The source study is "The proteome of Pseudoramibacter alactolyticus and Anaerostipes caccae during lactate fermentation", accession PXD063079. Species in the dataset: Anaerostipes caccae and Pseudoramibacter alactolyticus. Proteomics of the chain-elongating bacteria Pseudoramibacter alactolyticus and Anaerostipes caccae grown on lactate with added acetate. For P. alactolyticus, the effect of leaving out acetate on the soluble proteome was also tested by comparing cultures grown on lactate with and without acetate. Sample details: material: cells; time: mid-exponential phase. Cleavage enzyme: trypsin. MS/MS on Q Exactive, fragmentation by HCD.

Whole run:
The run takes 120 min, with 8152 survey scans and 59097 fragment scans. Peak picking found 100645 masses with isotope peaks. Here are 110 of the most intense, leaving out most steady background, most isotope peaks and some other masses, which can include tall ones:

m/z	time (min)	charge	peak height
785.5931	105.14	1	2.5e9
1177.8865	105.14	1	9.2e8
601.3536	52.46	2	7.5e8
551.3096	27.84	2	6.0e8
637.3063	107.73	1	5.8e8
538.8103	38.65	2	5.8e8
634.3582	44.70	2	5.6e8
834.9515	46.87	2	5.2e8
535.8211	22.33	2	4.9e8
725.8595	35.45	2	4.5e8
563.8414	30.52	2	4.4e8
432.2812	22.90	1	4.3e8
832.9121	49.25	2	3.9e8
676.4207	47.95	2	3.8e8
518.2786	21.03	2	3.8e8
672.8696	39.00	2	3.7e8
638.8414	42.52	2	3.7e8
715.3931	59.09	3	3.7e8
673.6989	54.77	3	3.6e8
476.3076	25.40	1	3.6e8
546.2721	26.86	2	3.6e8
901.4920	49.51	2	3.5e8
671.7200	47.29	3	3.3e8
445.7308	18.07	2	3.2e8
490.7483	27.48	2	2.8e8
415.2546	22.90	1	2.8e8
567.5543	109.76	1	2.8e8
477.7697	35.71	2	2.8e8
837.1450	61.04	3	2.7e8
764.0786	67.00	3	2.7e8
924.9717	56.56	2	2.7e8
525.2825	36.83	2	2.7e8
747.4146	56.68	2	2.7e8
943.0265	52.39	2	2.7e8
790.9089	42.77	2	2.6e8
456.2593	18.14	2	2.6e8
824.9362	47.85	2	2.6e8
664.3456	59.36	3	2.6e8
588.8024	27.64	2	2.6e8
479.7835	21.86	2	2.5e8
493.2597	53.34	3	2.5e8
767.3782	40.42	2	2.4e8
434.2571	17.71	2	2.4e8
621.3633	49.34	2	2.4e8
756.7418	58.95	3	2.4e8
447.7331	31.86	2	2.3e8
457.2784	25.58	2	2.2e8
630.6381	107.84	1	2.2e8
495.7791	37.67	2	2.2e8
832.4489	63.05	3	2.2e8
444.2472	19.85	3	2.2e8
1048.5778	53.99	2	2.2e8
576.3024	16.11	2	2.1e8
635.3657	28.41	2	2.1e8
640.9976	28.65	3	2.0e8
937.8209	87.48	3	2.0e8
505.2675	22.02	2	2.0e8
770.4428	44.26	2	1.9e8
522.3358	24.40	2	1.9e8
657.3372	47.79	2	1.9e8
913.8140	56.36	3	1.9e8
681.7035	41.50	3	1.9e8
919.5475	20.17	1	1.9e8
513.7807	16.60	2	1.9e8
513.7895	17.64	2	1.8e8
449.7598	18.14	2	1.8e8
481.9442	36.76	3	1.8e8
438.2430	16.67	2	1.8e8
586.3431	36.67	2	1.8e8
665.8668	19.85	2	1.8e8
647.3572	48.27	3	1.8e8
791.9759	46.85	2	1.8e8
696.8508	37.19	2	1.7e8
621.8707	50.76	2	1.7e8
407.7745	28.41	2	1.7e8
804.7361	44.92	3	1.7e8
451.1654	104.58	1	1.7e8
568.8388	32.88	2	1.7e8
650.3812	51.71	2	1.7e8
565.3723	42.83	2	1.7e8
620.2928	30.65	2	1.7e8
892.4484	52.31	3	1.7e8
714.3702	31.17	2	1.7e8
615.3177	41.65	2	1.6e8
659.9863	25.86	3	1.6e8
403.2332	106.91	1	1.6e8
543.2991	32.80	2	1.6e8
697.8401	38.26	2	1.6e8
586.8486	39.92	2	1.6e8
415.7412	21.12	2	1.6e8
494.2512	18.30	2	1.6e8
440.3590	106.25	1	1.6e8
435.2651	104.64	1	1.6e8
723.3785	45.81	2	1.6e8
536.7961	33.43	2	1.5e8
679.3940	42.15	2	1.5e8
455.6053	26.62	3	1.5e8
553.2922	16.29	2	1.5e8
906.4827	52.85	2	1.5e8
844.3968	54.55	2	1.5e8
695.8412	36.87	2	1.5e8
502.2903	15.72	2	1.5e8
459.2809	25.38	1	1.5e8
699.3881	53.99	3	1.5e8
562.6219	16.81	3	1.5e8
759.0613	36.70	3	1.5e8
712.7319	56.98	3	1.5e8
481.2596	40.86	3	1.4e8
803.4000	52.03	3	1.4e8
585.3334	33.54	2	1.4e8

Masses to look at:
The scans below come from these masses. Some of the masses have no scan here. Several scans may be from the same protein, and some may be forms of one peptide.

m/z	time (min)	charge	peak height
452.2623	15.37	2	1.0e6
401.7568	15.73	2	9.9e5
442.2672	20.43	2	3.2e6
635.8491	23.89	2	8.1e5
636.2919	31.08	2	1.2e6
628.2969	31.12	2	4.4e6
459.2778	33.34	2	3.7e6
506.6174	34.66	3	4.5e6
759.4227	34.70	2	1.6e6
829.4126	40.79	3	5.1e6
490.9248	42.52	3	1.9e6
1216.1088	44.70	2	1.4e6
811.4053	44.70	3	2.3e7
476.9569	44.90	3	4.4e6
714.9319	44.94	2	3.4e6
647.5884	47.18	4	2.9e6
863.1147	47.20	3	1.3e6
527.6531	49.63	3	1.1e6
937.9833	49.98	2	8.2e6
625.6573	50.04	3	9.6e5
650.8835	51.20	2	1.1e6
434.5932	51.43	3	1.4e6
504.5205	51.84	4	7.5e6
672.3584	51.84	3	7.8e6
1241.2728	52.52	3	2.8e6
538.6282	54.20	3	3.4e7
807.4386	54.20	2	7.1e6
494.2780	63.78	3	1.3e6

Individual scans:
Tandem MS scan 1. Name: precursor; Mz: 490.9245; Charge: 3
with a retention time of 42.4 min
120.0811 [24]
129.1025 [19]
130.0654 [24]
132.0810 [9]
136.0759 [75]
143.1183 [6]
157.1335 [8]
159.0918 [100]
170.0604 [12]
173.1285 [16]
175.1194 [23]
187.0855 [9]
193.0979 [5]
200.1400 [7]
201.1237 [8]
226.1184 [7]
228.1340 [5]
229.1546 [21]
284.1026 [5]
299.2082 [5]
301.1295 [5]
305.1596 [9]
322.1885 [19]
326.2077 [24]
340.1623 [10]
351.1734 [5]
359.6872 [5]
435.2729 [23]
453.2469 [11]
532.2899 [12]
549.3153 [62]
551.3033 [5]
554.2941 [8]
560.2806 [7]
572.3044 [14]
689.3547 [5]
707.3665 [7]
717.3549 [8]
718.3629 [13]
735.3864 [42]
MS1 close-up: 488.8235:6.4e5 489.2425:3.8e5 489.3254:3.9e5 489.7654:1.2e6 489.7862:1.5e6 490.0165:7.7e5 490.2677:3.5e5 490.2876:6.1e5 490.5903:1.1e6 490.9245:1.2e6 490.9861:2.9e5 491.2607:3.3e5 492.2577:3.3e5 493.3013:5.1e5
Fragment annotation: none made
ID: unidentified

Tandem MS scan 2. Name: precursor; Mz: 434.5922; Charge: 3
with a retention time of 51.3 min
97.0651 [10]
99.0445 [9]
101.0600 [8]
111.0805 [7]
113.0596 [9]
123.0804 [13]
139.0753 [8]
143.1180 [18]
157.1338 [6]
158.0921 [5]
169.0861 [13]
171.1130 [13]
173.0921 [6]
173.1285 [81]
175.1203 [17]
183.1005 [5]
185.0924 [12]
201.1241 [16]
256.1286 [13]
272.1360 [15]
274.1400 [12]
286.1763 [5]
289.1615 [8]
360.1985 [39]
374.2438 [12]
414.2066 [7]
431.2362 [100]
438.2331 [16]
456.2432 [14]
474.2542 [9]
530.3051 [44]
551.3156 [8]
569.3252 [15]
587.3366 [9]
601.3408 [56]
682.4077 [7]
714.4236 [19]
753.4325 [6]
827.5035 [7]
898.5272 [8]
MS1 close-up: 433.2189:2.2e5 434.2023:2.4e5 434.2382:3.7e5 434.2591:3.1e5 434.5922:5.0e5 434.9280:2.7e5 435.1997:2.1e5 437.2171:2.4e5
Fragment annotation: {"175.1203": "y1", "289.1615": "y2", "360.1985": "y3", "431.2362": "y4", "530.3051": "y5", "601.3408": "y6", "714.4236": "y7", "827.5035": "y8", "201.1241": "b2", "474.2542": "b5", "587.3366": "b6", "158.0921": "y1-NH3", "272.1360": "y2-NH3", "414.2066": "y4-NH3", "456.2432": "b5-H2O", "569.3252": "b6-H2O", "682.4077": "b7-H2O", "173.1285": "a2", "143.1180": "AV-CO internal", "171.1130": "AV internal", "173.0921": "TA internal", "256.1286": "TTA-H2O internal", "274.1400": "TTA internal", "286.1763": "TAL internal"}
ID: SLTTALLAVAANR picked at isotope +1 (firm, 99%)
Protein: Iron-sulfur cluster carrier protein (ANACAC_00821, B0MB94, Anaerostipes caccae)

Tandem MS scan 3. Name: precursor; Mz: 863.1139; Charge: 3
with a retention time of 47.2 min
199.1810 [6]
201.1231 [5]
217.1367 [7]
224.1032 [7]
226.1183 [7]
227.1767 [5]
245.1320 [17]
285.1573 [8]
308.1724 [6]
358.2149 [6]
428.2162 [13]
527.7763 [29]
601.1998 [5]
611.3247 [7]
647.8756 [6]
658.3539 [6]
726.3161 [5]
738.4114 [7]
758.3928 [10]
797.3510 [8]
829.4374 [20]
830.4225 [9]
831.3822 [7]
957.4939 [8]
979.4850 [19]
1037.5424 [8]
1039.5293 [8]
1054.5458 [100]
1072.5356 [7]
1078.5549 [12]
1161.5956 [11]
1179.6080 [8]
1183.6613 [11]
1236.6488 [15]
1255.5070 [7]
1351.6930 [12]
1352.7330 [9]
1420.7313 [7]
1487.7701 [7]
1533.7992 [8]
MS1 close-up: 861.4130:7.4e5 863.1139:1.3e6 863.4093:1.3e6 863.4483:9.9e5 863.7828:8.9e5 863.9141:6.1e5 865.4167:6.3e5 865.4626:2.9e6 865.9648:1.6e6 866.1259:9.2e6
Fragment annotation: {"611.3247": "y5", "758.3928": "y6", "829.4374": "y7", "957.4939": "y8", "1054.5458": "y9", "527.7763": "y9 2+", "1351.6930": "y12", "308.1724": "b3", "979.4850": "b10", "1078.5549": "b11", "1179.6080": "b12", "1420.7313": "b15", "1533.7992": "b16", "1236.6488": "y11-H2O", "1161.5956": "b12-H2O", "199.1810": "IL-CO internal", "201.1231": "VT internal", "226.1183": "PQ internal", "227.1767": "IL internal"}
ID: GLHTGILDGDVTGPSIPQAFGLHER (good, 90%)
Protein: Iron-sulfur cluster carrier protein (ANACAC_00821, B0MB94, Anaerostipes caccae)

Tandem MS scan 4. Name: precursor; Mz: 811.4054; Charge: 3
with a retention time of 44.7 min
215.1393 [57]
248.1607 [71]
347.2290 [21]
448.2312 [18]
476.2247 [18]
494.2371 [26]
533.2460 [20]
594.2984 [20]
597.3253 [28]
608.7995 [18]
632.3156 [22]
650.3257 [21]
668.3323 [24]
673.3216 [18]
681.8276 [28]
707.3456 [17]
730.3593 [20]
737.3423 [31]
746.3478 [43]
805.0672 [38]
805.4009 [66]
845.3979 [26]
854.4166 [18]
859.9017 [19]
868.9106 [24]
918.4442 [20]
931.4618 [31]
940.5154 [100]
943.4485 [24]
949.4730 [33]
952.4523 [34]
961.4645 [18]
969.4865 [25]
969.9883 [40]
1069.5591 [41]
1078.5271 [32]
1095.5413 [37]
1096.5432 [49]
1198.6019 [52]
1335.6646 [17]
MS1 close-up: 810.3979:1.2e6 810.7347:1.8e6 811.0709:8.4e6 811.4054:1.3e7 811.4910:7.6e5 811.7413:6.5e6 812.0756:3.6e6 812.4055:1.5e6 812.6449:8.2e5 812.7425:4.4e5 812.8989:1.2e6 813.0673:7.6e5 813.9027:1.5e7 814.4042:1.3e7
Fragment annotation: {"248.1607": "y2", "347.2290": "y3", "597.3253": "y5", "940.5154": "y8", "1069.5591": "y9", "1198.6019": "y10", "1335.6646": "y11", "668.3323": "y11 2+", "969.4865": "y17 2+", "730.3593": "y20 3+", "494.2371": "b5", "650.3257": "b7", "707.3456": "b8", "949.4730": "b10", "1096.5432": "b11", "681.8276": "b13 2+", "746.3478": "b14 2+", "961.4645": "b18 2+", "854.4166": "y14-NH3 2+", "476.2247": "b5-H2O", "533.2460": "b6-H2O", "632.3156": "b7-H2O", "931.4618": "b10-H2O", "1078.5271": "b11-H2O", "737.3423": "b14-H2O 2+", "952.4523": "b18-H2O 2+", "215.1393": "a2", "805.0672": "precursor-H2O 3+", "805.4009": "precursor-NH3 3+", "969.9883": "y17 2+ M+1"}
ID: EIGGHGVGLEFHEEPFVSYVTK picked at isotope +1 (firm, 99%)
Protein: Methionine aminopeptidase (map, B0MJD9, Anaerostipes caccae)

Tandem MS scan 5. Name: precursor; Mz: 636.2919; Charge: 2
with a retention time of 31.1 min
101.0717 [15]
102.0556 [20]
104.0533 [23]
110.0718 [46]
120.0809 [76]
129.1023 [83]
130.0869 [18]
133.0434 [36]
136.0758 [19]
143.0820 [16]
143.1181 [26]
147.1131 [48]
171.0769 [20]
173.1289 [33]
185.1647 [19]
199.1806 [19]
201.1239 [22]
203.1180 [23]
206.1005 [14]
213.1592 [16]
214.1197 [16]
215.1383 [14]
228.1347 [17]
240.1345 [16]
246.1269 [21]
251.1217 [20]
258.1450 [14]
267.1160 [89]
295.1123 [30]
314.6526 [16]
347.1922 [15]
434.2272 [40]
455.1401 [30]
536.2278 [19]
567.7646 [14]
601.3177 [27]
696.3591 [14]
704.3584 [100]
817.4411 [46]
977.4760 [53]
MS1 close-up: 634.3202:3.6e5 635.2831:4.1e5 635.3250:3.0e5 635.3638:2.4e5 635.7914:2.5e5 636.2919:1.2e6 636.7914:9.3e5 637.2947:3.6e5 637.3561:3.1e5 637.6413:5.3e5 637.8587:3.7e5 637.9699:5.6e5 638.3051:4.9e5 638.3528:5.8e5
Fragment annotation: {"147.1131": "y1", "347.1922": "y3", "434.2272": "y4", "704.3584": "y7", "817.4411": "y8", "977.4760": "y9", "295.1123": "b2", "455.1401": "b3", "129.1023": "y1-H2O", "130.0869": "y1-NH3", "258.1450": "y2-H2O", "267.1160": "a2", "214.1197": "NV internal", "102.0556": "imm(E)", "104.0533": "imm(M)", "120.0809": "imm(F)", "133.0434": "imm(C(cam))"}
ID: M[Oxidation]FC[Carbamidomethyl]IGNVSAEK (firm, 99%)
Protein: Methionine aminopeptidase (map, B0MJD9, Anaerostipes caccae)

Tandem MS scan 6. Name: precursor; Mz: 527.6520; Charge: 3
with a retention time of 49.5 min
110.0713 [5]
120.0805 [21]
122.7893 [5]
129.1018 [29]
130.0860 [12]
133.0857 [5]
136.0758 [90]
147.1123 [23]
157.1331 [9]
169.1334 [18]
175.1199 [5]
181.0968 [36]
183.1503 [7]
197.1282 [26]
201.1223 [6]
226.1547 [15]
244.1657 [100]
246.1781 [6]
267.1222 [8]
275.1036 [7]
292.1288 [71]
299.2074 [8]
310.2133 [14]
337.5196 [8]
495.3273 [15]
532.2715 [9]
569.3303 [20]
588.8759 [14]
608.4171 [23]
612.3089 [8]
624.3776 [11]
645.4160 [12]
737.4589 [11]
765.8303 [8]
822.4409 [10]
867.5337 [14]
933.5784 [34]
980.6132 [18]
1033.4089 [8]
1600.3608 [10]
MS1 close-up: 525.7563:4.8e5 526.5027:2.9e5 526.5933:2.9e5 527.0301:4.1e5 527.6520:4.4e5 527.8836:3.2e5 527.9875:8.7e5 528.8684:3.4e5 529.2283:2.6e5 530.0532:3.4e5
Fragment annotation: {"147.1123": "y1", "244.1657": "y2", "569.3303": "y5", "867.5337": "y8", "980.6132": "y9", "588.8759": "y11 2+", "645.4160": "y12 2+", "292.1288": "b2", "129.1018": "y1-H2O", "130.0860": "y1-NH3", "226.1547": "y2-H2O", "275.1036": "b2-NH3", "169.1334": "PV-CO internal", "197.1282": "PV internal", "299.2074": "LGK internal", "310.2133": "IPV internal", "495.3273": "PVLGK internal", "608.4171": "PVLGKL internal", "136.0758": "imm(Y)"}
ID: YQIPVLGKLPIDPK (firm, 99%)
Protein: Iron-sulfur cluster carrier protein (ANACAC_00821, B0MB94, Anaerostipes caccae)

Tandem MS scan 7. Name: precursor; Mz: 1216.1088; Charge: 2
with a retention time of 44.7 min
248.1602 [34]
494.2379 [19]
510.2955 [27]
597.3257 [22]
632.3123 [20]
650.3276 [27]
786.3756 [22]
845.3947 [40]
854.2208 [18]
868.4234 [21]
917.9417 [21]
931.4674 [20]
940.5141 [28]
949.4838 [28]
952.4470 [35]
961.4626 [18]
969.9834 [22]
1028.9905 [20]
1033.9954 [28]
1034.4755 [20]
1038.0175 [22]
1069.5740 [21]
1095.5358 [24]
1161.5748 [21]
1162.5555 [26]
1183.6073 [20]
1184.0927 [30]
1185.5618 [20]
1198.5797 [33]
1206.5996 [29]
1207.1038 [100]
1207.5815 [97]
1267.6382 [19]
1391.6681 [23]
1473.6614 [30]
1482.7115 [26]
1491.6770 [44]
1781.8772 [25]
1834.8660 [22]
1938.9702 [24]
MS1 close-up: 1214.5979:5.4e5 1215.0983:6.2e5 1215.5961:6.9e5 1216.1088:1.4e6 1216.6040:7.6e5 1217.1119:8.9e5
Fragment annotation: {"248.1602": "y2", "510.2955": "y4", "597.3257": "y5", "940.5141": "y8", "1069.5740": "y9", "1198.5797": "y10", "1482.7115": "y12", "1781.8772": "y15", "1038.0175": "y18 2+", "494.2379": "b5", "650.3276": "b7", "949.4838": "b10", "1491.6770": "b14", "868.4234": "b16 2+", "1834.8660": "b17", "917.9417": "b17 2+", "961.4626": "b18 2+", "632.3123": "b7-H2O", "931.4674": "b10-H2O", "1473.6614": "b14-H2O", "952.4470": "b18-H2O 2+", "1033.9954": "b19-H2O 2+", "1207.1038": "precursor-H2O 2+", "1207.5815": "precursor-NH3 2+"}
ID: EIGGHGVGLEFHEEPFVSYVTK (firm, 99%)
Protein: Methionine aminopeptidase (map, B0MJD9, Anaerostipes caccae)

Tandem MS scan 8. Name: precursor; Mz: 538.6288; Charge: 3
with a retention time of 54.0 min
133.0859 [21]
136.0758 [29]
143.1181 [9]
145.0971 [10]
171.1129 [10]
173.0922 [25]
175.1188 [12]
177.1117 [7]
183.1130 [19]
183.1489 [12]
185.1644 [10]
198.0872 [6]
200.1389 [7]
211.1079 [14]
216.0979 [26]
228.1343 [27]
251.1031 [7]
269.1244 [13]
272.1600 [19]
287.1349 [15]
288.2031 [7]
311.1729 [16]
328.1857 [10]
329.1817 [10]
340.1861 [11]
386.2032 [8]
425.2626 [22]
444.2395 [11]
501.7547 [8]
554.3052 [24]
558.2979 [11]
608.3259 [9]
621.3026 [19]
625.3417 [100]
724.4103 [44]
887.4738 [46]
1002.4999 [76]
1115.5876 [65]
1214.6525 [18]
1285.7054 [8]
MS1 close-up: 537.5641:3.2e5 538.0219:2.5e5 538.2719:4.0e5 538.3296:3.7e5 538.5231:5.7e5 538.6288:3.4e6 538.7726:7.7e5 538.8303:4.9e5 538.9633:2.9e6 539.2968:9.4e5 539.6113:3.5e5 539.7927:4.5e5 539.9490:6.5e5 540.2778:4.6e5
Fragment annotation: {"175.1188": "y1", "288.2031": "y2", "425.2626": "y3", "554.3052": "y4", "625.3417": "y5", "724.4103": "y6", "887.4738": "y7", "444.2395": "y7 2+", "1002.4999": "y8", "501.7547": "y8 2+", "1115.5876": "y9", "558.2979": "y9 2+", "1214.6525": "y10", "228.1343": "b2", "329.1817": "b3", "211.1079": "b2-NH3", "311.1729": "b3-H2O", "200.1389": "a2", "143.1181": "AV-CO internal", "145.0971": "TA-CO internal", "171.1129": "AV internal", "173.0922": "TA internal", "198.0872": "NT-H2O internal", "216.0979": "NT internal", "269.1244": "NTA-H2O internal", "272.1600": "TAV internal", "287.1349": "NTA internal", "328.1857": "VLD internal", "386.2032": "NTAV internal", "136.0758": "imm(Y)"}
ID: INTAVLDYVAEHIR (firm, 99%)
Protein: Methionine aminopeptidase (map, B0MJD9, Anaerostipes caccae)

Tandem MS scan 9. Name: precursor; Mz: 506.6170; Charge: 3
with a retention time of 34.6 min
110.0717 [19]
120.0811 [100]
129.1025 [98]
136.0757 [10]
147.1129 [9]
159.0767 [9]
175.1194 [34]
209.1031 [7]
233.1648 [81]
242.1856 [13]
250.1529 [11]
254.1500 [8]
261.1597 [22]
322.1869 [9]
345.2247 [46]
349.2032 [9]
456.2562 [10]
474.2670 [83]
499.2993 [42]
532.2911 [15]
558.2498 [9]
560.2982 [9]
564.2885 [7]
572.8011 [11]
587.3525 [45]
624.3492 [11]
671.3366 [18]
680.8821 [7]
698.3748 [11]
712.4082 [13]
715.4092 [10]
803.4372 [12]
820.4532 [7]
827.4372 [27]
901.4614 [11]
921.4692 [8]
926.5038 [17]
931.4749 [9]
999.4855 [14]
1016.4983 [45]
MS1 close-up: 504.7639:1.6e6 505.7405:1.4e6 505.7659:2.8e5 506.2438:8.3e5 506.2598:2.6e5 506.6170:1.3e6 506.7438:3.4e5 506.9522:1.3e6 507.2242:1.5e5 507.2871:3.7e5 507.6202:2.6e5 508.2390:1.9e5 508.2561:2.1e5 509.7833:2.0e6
Fragment annotation: {"175.1194": "y1", "345.2247": "y3", "474.2670": "y4", "587.3525": "y5", "715.4092": "y6", "901.4614": "y8", "1016.4983": "y9", "572.8011": "y10 2+", "261.1597": "b2", "803.4372": "b7", "931.4749": "b8", "456.2562": "y4-H2O", "698.3748": "y6-NH3", "349.2032": "y6-H2O 2+", "827.4372": "y7-NH3", "999.4855": "y9-NH3", "564.2885": "y10-NH3 2+", "233.1648": "a2", "242.1856": "LK internal", "120.0811": "imm(F)"}
ID: FILKN[Deamidated]GEQIEGIR (firm, 98%)
Protein: Methionine aminopeptidase (map, B0MJD9, Anaerostipes caccae)

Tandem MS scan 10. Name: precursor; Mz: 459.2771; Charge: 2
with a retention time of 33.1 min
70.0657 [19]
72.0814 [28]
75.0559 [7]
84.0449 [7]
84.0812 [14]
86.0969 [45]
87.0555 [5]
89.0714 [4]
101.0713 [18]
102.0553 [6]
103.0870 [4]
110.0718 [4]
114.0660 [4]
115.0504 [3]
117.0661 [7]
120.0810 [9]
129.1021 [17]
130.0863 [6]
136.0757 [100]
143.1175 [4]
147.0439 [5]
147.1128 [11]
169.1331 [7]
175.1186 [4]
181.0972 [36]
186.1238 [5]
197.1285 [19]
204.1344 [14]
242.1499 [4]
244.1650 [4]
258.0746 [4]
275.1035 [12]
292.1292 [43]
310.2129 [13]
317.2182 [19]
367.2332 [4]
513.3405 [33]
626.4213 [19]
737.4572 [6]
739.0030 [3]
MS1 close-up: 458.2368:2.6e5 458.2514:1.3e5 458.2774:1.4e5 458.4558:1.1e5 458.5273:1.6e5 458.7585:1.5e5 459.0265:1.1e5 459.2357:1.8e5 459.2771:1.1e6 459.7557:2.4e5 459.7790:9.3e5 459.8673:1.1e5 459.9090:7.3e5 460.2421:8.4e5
Compared with scan 6, the neutral mass is about 663.39 Da lighter. The peaks in common include scan 6's b2 and y1. Shifted by that mass: that scan's y8 to 204.1344 (y2 here), y9 to 317.2182 (y3 here).
Fragment annotation: {"147.1128": "y1", "204.1344": "y2", "317.2182": "y3", "513.3405": "y5", "626.4213": "y6", "292.1292": "b2", "129.1021": "y1-H2O", "130.0863": "y1-NH3", "186.1238": "y2-H2O", "737.4572": "y7-NH3", "275.1035": "b2-NH3", "169.1331": "PV-CO internal", "197.1285": "PV internal", "242.1499": "QI internal", "310.2129": "IPV internal", "367.2332": "PVLG internal", "70.0657": "imm(P)", "72.0814": "imm(V)", "84.0449": "imm(Q-NH3)", "84.0812": "imm(K-NH3)", "86.0969": "imm(L/I)", "101.0713": "imm(Q)", "136.0757": "imm(Y)"}
ID: YQIPVLGK (firm, 99%)
Protein: Iron-sulfur cluster carrier protein (ANACAC_00821, B0MB94, Anaerostipes caccae)

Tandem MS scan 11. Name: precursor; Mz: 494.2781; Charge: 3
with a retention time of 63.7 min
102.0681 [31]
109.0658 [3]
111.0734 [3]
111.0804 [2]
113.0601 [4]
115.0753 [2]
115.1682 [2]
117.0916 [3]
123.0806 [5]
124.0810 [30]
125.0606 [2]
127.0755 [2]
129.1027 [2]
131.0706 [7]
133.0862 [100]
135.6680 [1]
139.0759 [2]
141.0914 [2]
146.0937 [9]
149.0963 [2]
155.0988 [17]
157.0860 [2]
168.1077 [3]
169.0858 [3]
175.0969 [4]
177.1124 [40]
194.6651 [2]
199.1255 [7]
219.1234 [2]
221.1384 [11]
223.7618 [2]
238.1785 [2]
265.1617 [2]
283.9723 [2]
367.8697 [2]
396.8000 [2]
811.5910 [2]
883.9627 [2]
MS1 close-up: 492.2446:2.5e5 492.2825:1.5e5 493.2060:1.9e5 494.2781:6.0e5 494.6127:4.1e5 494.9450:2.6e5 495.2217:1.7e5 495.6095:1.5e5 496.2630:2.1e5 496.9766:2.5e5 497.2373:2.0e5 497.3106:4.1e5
Fragment annotation: none made
ID: unassigned

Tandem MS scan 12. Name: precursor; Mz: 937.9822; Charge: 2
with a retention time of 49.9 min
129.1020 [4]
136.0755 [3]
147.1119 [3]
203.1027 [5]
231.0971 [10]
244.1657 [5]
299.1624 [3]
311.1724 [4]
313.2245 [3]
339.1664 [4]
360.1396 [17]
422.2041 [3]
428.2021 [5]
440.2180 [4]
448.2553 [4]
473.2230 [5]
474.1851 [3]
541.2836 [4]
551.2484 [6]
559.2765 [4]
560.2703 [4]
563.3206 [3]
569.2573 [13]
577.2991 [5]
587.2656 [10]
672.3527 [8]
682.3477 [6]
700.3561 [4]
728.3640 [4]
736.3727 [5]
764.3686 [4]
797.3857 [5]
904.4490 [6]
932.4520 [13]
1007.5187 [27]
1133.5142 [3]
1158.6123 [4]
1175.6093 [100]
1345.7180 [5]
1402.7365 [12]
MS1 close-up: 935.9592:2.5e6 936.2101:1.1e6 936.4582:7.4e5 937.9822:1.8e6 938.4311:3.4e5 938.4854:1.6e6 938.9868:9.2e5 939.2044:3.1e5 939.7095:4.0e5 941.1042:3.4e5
Fragment annotation: {"147.1119": "y1", "244.1657": "y2", "448.2553": "y4", "577.2991": "y5", "797.3857": "y7", "1007.5187": "y9", "1175.6093": "y11", "1345.7180": "y13", "1402.7365": "y14", "231.0971": "b2", "360.1396": "b3", "473.2230": "b4", "587.2656": "b6", "700.3561": "b7", "129.1020": "y1-H2O", "560.2703": "y5-NH3", "569.2573": "b6-H2O", "682.3477": "b7-H2O", "203.1027": "a2", "672.3527": "a7", "136.0755": "imm(Y)"}
ID: TEELGGIPAPLGYEGFPK (firm, 99%)
Protein: Methionine aminopeptidase (map, B0MJD9, Anaerostipes caccae)

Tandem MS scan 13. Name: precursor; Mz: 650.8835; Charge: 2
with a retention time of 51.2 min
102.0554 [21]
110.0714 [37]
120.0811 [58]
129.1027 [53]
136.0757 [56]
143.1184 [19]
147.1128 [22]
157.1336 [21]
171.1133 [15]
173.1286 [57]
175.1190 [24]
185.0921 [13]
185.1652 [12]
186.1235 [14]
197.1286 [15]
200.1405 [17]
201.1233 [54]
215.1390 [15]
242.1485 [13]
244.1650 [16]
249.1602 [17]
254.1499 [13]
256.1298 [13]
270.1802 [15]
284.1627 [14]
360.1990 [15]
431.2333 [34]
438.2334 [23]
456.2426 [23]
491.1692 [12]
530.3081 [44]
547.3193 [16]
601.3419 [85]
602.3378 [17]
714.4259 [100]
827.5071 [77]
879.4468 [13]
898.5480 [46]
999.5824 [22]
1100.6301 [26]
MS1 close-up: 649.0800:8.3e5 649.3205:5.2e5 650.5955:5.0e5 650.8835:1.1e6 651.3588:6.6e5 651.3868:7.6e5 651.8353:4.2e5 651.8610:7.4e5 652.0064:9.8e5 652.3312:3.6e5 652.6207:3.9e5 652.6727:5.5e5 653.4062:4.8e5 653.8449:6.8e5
Fragment annotation: {"175.1190": "y1", "360.1990": "y3", "431.2333": "y4", "530.3081": "y5", "601.3419": "y6", "714.4259": "y7", "827.5071": "y8", "898.5480": "y9", "201.1233": "b2", "284.1627": "b3-H2O", "456.2426": "b5-H2O", "173.1286": "a2", "143.1184": "AV-CO internal", "171.1133": "AV internal", "197.1286": "LT-H2O internal", "215.1390": "LT internal", "242.1485": "AVA internal"}
ID: SLTTALLAVAANR (firm, 99%)
Protein: Iron-sulfur cluster carrier protein (ANACAC_00821, B0MB94, Anaerostipes caccae)

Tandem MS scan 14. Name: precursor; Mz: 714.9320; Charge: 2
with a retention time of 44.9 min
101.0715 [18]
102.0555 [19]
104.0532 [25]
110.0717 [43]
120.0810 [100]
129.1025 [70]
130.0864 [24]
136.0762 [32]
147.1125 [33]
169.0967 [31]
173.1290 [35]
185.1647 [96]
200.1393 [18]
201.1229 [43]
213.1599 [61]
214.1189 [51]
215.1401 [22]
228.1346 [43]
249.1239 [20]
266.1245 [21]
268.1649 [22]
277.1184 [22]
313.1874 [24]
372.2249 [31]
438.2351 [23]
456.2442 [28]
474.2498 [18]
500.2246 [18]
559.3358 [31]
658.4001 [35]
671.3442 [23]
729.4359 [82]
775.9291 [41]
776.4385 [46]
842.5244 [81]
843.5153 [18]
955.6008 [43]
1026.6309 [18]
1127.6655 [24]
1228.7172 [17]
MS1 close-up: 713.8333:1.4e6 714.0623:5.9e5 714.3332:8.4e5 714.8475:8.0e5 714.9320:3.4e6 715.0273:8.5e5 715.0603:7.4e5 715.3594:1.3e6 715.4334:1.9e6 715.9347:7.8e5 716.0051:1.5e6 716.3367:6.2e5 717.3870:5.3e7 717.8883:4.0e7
Compared with scan 13, this peptide measures about 128.10 Da heavier. The peaks in common include that scan's b2. Moved by the same mass: that scan's y4 to 559.3358 (y5 here), y5 to 658.4001 (y6 here), y6 to 729.4359 (y7 here), y7 to 842.5244 (y8 here), y8 to 955.6008 (y9 here).
Fragment annotation: {"147.1125": "y1", "559.3358": "y5", "658.4001": "y6", "729.4359": "y7", "842.5244": "y8", "955.6008": "y9", "1026.6309": "y10", "1228.7172": "y12", "201.1229": "b2", "474.2498": "b5", "129.1025": "y1-H2O", "130.0864": "y1-NH3", "456.2442": "b5-H2O", "173.1290": "a2", "313.1874": "AVAA internal"}
ID: SLTTALLAVAANRK (firm, 99%)
Protein: Iron-sulfur cluster carrier protein (ANACAC_00821, B0MB94, Anaerostipes caccae)

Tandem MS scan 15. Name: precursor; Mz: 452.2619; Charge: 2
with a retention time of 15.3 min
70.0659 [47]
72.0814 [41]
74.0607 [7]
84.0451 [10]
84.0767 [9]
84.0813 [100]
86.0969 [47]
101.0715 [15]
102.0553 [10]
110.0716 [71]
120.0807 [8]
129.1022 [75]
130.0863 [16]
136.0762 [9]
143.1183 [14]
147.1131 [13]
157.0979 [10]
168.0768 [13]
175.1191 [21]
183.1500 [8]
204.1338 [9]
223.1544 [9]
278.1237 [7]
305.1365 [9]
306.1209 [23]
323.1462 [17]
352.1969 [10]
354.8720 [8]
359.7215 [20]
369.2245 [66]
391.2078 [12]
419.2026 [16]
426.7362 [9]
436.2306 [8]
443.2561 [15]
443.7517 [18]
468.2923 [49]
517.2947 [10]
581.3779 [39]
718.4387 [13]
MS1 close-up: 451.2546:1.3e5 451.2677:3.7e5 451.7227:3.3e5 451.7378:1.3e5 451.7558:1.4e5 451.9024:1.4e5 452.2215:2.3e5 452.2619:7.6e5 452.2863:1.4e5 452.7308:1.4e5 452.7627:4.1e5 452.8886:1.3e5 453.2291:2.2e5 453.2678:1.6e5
Fragment annotation: {"175.1191": "y1", "369.2245": "y3", "468.2923": "y4", "581.3779": "y5", "718.4387": "y6", "359.7215": "y6 2+", "323.1462": "b3", "436.2306": "b4", "352.1969": "y3-NH3", "168.0768": "b2-H2O", "305.1365": "b3-H2O", "306.1209": "b3-NH3", "419.2026": "b4-NH3", "101.0715": "a1", "443.2561": "precursor-H2O 2+", "443.7517": "precursor-NH3 2+", "70.0659": "imm(P)", "72.0814": "imm(V)", "84.0451": "imm(Q-NH3)", "86.0969": "imm(L/I)", "110.0716": "imm(H)"}
ID: QGHIVPPR (firm, 99%)
Protein: Methionine aminopeptidase (map, B0MJD9, Anaerostipes caccae)

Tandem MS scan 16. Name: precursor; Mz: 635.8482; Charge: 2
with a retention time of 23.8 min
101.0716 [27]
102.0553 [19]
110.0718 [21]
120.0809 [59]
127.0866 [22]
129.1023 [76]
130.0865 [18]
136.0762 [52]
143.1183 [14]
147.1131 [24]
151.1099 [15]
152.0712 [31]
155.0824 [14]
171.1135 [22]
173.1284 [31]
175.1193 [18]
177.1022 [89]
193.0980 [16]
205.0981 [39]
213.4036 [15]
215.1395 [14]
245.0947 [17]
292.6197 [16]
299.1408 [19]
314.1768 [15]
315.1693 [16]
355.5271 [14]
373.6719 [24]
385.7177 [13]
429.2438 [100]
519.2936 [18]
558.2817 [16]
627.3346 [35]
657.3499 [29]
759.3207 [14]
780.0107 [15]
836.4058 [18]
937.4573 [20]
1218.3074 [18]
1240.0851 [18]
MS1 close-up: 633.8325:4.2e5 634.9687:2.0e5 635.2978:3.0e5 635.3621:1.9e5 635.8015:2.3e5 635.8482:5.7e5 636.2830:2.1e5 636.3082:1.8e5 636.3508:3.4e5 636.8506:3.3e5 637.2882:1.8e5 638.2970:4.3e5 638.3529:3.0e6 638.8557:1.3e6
Fragment annotation: none made
ID: no peptide assigned

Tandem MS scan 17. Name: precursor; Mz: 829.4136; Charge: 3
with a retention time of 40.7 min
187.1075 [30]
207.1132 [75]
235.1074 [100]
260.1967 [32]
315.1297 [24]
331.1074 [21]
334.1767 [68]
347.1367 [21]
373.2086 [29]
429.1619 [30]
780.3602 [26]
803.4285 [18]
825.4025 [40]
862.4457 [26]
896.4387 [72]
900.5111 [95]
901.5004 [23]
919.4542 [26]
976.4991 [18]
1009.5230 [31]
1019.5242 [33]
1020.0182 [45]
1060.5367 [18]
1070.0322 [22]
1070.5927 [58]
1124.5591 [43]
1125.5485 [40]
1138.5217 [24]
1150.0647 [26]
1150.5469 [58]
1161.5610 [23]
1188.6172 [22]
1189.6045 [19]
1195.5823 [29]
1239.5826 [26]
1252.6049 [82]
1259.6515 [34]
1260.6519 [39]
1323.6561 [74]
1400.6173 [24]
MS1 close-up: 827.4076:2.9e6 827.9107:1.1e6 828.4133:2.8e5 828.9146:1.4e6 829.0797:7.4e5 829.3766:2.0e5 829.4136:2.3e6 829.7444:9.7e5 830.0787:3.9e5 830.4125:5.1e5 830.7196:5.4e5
Fragment annotation: {"260.1967": "y2", "900.5111": "y8", "1070.5927": "y10", "862.4457": "y15 2+", "919.4542": "y16 2+", "1019.5242": "y18 2+", "1070.0322": "y19 2+", "1150.0647": "y20 2+", "187.1075": "b2", "347.1367": "b3", "1161.5610": "b21-NH3 2+", "429.1619": "PSED internal", "1020.0182": "y18 2+ M+1"}
ID: SVC[Carbamidomethyl]TSINEQVC[Carbamidomethyl]HGIPSEDIVLK picked at isotope +1 (good, 90%)
Protein: Methionine aminopeptidase (map, B0MJD9, Anaerostipes caccae)

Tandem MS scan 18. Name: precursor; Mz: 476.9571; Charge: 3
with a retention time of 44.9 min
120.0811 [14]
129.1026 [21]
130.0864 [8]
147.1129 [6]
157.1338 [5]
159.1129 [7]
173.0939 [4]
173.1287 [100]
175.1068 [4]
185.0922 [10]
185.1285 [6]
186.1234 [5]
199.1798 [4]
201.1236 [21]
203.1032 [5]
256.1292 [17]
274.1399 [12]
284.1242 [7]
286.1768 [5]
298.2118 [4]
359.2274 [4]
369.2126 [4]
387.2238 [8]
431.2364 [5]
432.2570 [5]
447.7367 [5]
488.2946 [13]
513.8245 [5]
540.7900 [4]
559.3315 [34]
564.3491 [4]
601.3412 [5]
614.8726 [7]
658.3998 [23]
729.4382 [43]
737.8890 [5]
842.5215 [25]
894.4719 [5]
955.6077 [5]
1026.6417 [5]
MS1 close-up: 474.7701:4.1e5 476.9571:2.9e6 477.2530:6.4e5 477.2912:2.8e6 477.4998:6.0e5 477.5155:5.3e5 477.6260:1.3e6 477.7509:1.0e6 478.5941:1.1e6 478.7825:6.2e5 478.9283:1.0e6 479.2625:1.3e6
The same neutral mass as scan 14, in a different charge state and at about the same time. Recurring here: that scan's b2, y1, y5, y6, y7, y8, y9 and y10.
Fragment annotation: {"147.1129": "y1", "488.2946": "y4", "559.3315": "y5", "658.3998": "y6", "729.4382": "y7", "842.5215": "y8", "955.6077": "y9", "1026.6417": "y10", "513.8245": "y10 2+", "564.3491": "y11 2+", "614.8726": "y12 2+", "201.1236": "b2", "129.1026": "y1-H2O", "130.0864": "y1-NH3", "173.1287": "a2", "157.1338": "AL-CO internal", "173.0939": "TA internal", "175.1068": "TT-CO internal", "185.0922": "TT-H2O internal", "185.1285": "AL internal", "203.1032": "TT internal", "256.1292": "TTA-H2O internal", "274.1399": "TTA internal", "286.1768": "TAL internal", "298.2118": "ALL internal", "387.2238": "LTTA internal"}
ID: SLTTALLAVAANRK (firm, 99%)
Protein: Iron-sulfur cluster carrier protein (ANACAC_00821, B0MB94, Anaerostipes caccae)

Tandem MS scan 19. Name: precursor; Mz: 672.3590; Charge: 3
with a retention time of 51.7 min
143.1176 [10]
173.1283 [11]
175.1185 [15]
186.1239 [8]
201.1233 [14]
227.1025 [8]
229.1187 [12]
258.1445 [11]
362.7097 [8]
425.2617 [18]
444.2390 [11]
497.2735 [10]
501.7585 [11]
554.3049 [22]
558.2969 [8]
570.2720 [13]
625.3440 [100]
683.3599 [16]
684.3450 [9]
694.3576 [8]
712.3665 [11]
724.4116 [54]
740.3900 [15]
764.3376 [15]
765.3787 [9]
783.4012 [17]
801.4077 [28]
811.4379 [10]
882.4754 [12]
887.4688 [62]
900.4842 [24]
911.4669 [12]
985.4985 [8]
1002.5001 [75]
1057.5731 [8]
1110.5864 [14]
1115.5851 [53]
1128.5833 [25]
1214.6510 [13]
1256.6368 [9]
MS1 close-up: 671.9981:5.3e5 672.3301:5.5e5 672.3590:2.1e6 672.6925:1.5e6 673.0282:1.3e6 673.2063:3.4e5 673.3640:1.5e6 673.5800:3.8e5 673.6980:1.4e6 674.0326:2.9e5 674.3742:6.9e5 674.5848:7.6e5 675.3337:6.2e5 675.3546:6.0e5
Relative to scan 8, this peptide measures about 401.19 Da heavier. The peaks in common include scan 8's y6, y7, y7 2+, y8, y8 2+, y9, y9 2+ and y10.
Fragment annotation: {"175.1185": "y1", "425.2617": "y3", "554.3049": "y4", "625.3440": "y5", "724.4116": "y6", "362.7097": "y6 2+", "887.4688": "y7", "444.2390": "y7 2+", "1002.5001": "y8", "501.7585": "y8 2+", "1115.5851": "y9", "558.2969": "y9 2+", "1214.6510": "y10", "258.1445": "b5 2+", "801.4077": "b8", "900.4842": "b9", "1128.5833": "b11", "497.2735": "b5-H2O", "712.3665": "b7-H2O", "783.4012": "b8-H2O", "882.4754": "b9-H2O", "1110.5864": "b11-H2O", "186.1239": "GK internal", "201.1233": "LD-CO internal", "229.1187": "LD internal"}
ID: ESGKINTAVLDYVAEHIR (firm, 99%)
Protein: Methionine aminopeptidase (map, B0MJD9, Anaerostipes caccae)

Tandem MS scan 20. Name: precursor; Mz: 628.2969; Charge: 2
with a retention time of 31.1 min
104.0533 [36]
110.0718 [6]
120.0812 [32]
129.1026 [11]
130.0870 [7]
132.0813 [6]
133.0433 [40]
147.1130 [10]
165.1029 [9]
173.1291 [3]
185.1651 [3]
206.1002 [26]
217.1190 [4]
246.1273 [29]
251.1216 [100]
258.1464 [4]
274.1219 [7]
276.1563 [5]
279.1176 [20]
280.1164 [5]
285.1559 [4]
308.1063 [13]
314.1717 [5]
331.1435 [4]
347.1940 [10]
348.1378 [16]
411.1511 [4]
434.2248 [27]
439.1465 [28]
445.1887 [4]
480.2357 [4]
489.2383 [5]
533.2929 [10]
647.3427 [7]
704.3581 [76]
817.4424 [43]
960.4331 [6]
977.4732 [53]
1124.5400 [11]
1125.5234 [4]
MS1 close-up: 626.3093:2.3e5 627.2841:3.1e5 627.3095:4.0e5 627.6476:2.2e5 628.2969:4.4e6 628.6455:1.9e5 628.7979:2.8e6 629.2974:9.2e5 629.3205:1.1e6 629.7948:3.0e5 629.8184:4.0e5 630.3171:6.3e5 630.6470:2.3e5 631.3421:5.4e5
Relative to scan 5, the neutral mass is about 15.99 Da lighter. Recurring here: that scan's y1, y3, y4, y7, y8 and y9. Moved by the same mass: that scan's b2 to 279.1176, b3 to 439.1465.
Fragment annotation: {"147.1130": "y1", "276.1563": "y2", "347.1940": "y3", "434.2248": "y4", "533.2929": "y5", "647.3427": "y6", "704.3581": "y7", "817.4424": "y8", "977.4732": "y9", "489.2383": "y9 2+", "1124.5400": "y10", "279.1176": "b2", "439.1465": "b3", "129.1026": "y1-H2O", "130.0870": "y1-NH3", "258.1464": "y2-H2O", "480.2357": "y9-H2O 2+", "251.1216": "a2", "411.1511": "a3", "246.1273": "C[Carbamidomethyl]I-CO internal", "274.1219": "C[Carbamidomethyl]I internal", "285.1559": "IGN internal", "308.1063": "FC[Carbamidomethyl] internal", "331.1435": "C[Carbamidomethyl]IG internal", "445.1887": "C[Carbamidomethyl]IGN internal", "104.0533": "imm(M)", "120.0812": "imm(F)", "133.0433": "imm(C(cam))"}
ID: MFC[Carbamidomethyl]IGNVSAEK (firm, 99%)
Protein: Methionine aminopeptidase (map, B0MJD9, Anaerostipes caccae)

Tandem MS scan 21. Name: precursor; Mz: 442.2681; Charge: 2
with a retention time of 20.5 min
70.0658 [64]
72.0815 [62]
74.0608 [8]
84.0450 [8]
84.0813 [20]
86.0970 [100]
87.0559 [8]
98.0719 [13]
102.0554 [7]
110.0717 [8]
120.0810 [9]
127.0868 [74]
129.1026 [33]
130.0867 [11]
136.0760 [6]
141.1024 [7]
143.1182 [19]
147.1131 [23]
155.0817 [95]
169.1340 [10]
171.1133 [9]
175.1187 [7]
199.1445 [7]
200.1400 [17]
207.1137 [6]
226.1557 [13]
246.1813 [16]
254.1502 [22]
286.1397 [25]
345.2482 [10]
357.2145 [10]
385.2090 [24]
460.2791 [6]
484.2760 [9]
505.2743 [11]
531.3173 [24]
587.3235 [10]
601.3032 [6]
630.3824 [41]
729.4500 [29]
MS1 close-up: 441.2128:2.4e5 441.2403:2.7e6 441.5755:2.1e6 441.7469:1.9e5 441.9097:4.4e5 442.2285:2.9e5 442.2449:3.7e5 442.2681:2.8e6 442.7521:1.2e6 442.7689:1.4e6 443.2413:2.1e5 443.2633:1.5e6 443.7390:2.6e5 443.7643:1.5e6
Fragment annotation: {"147.1131": "y1", "246.1813": "y2", "345.2482": "y3", "460.2791": "y4", "531.3173": "y5", "630.3824": "y6", "729.4500": "y7", "155.0817": "b2", "254.1502": "b3", "129.1026": "y1-H2O", "130.0867": "y1-NH3", "127.0868": "a2", "226.1557": "a3", "143.1182": "VA-CO internal", "171.1133": "VA internal", "199.1445": "VV internal", "286.1397": "VAD internal", "385.2090": "VVAD internal", "70.0658": "imm(P)", "72.0815": "imm(V)", "84.0813": "imm(K-NH3)"}
ID: GPVVADVVK (firm, 99%)
Protein: Iron-sulfur cluster carrier protein (ANACAC_00821, B0MB94, Anaerostipes caccae)

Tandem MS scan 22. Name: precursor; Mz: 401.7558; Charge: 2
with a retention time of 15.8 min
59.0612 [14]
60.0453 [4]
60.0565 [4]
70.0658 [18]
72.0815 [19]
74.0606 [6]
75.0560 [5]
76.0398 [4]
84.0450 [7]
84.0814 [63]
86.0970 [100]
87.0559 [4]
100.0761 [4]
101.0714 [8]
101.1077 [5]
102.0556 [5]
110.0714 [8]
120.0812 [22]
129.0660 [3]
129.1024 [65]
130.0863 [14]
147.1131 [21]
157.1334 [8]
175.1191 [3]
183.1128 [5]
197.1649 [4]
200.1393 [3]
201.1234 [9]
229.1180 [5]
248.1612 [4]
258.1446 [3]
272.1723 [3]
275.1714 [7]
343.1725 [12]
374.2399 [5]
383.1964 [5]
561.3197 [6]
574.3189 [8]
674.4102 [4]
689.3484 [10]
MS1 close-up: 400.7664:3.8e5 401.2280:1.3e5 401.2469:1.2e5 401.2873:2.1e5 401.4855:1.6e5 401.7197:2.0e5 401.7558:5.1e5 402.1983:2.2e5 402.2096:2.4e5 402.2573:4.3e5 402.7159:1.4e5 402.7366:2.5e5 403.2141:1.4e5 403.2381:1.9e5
Fragment annotation: {"147.1131": "y1", "248.1612": "y2", "561.3197": "y5", "674.4102": "y6", "129.1024": "y1-H2O", "130.0863": "y1-NH3", "101.1077": "a1", "72.0815": "imm(V)", "74.0606": "imm(T)", "84.0814": "imm(K-NH3)", "86.0970": "imm(L/I)"}
ID: KLVDVTK (fair, 70%); none of these (speculative, 30%)
Protein: Methionine aminopeptidase (map, B0MJD9, Anaerostipes caccae), if the peptide is right

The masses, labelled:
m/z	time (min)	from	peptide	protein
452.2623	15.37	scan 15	QGHIVPPR	map
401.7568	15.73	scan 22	KLVDVTK (uncertain)	map, if the peptide is right
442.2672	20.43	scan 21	GPVVADVVK	Iron-sulfur cluster carrier protein (B0MB94)
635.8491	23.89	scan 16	unlabelled	-
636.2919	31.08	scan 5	M[Oxidation]FC[Carbamidomethyl]IGNVSAEK	map
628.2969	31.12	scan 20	MFC[Carbamidomethyl]IGNVSAEK	map
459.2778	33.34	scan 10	YQIPVLGK	Iron-sulfur cluster carrier protein (B0MB94)
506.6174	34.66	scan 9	FILKN[Deamidated]GEQIEGIR	map
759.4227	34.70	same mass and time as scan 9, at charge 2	FILKN[Deamidated]GEQIEGIR	map
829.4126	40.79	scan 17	SVC[Carbamidomethyl]TSINEQVC[Carbamidomethyl]HGIPSEDIVLK picked at isotope +1	map
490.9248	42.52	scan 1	unlabelled	-
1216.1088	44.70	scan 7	EIGGHGVGLEFHEEPFVSYVTK	map
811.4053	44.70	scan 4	EIGGHGVGLEFHEEPFVSYVTK picked at isotope +1	map
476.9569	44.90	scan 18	SLTTALLAVAANRK	Iron-sulfur cluster carrier protein (B0MB94)
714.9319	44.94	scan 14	SLTTALLAVAANRK	Iron-sulfur cluster carrier protein (B0MB94)
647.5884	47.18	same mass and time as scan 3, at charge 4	GLHTGILDGDVTGPSIPQAFGLHER	Iron-sulfur cluster carrier protein (B0MB94)
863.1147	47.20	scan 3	GLHTGILDGDVTGPSIPQAFGLHER	Iron-sulfur cluster carrier protein (B0MB94)
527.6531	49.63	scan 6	YQIPVLGKLPIDPK	Iron-sulfur cluster carrier protein (B0MB94)
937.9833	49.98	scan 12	TEELGGIPAPLGYEGFPK	map
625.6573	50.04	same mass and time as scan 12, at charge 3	TEELGGIPAPLGYEGFPK	map
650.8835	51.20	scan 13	SLTTALLAVAANR	Iron-sulfur cluster carrier protein (B0MB94)
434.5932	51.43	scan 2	SLTTALLAVAANR picked at isotope +1	Iron-sulfur cluster carrier protein (B0MB94)
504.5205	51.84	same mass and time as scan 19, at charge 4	ESGKINTAVLDYVAEHIR	map
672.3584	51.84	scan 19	ESGKINTAVLDYVAEHIR	map
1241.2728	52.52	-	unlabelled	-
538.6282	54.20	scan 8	INTAVLDYVAEHIR	map
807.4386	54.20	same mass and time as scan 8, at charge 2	INTAVLDYVAEHIR	map
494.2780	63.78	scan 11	unlabelled	-

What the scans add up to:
- Scans 2, 3, 6, 10, 13, 14, 18 and 21: 6 peptides of Iron-sulfur cluster carrier protein (ANACAC_00821, B0MB94, Anaerostipes caccae). These scans cover residues 26-64, 102-110 and 210-223 of its 248 residues.
- Scans 4, 5, 7, 8, 9, 12, 15, 17, 19 and 20: 8 peptides of Methionine aminopeptidase (map, B0MJD9, Anaerostipes caccae). These scans cover residues 36-74, 90-129, 152-162 and 207-228 of its 291 residues. Scan 22 may belong here too.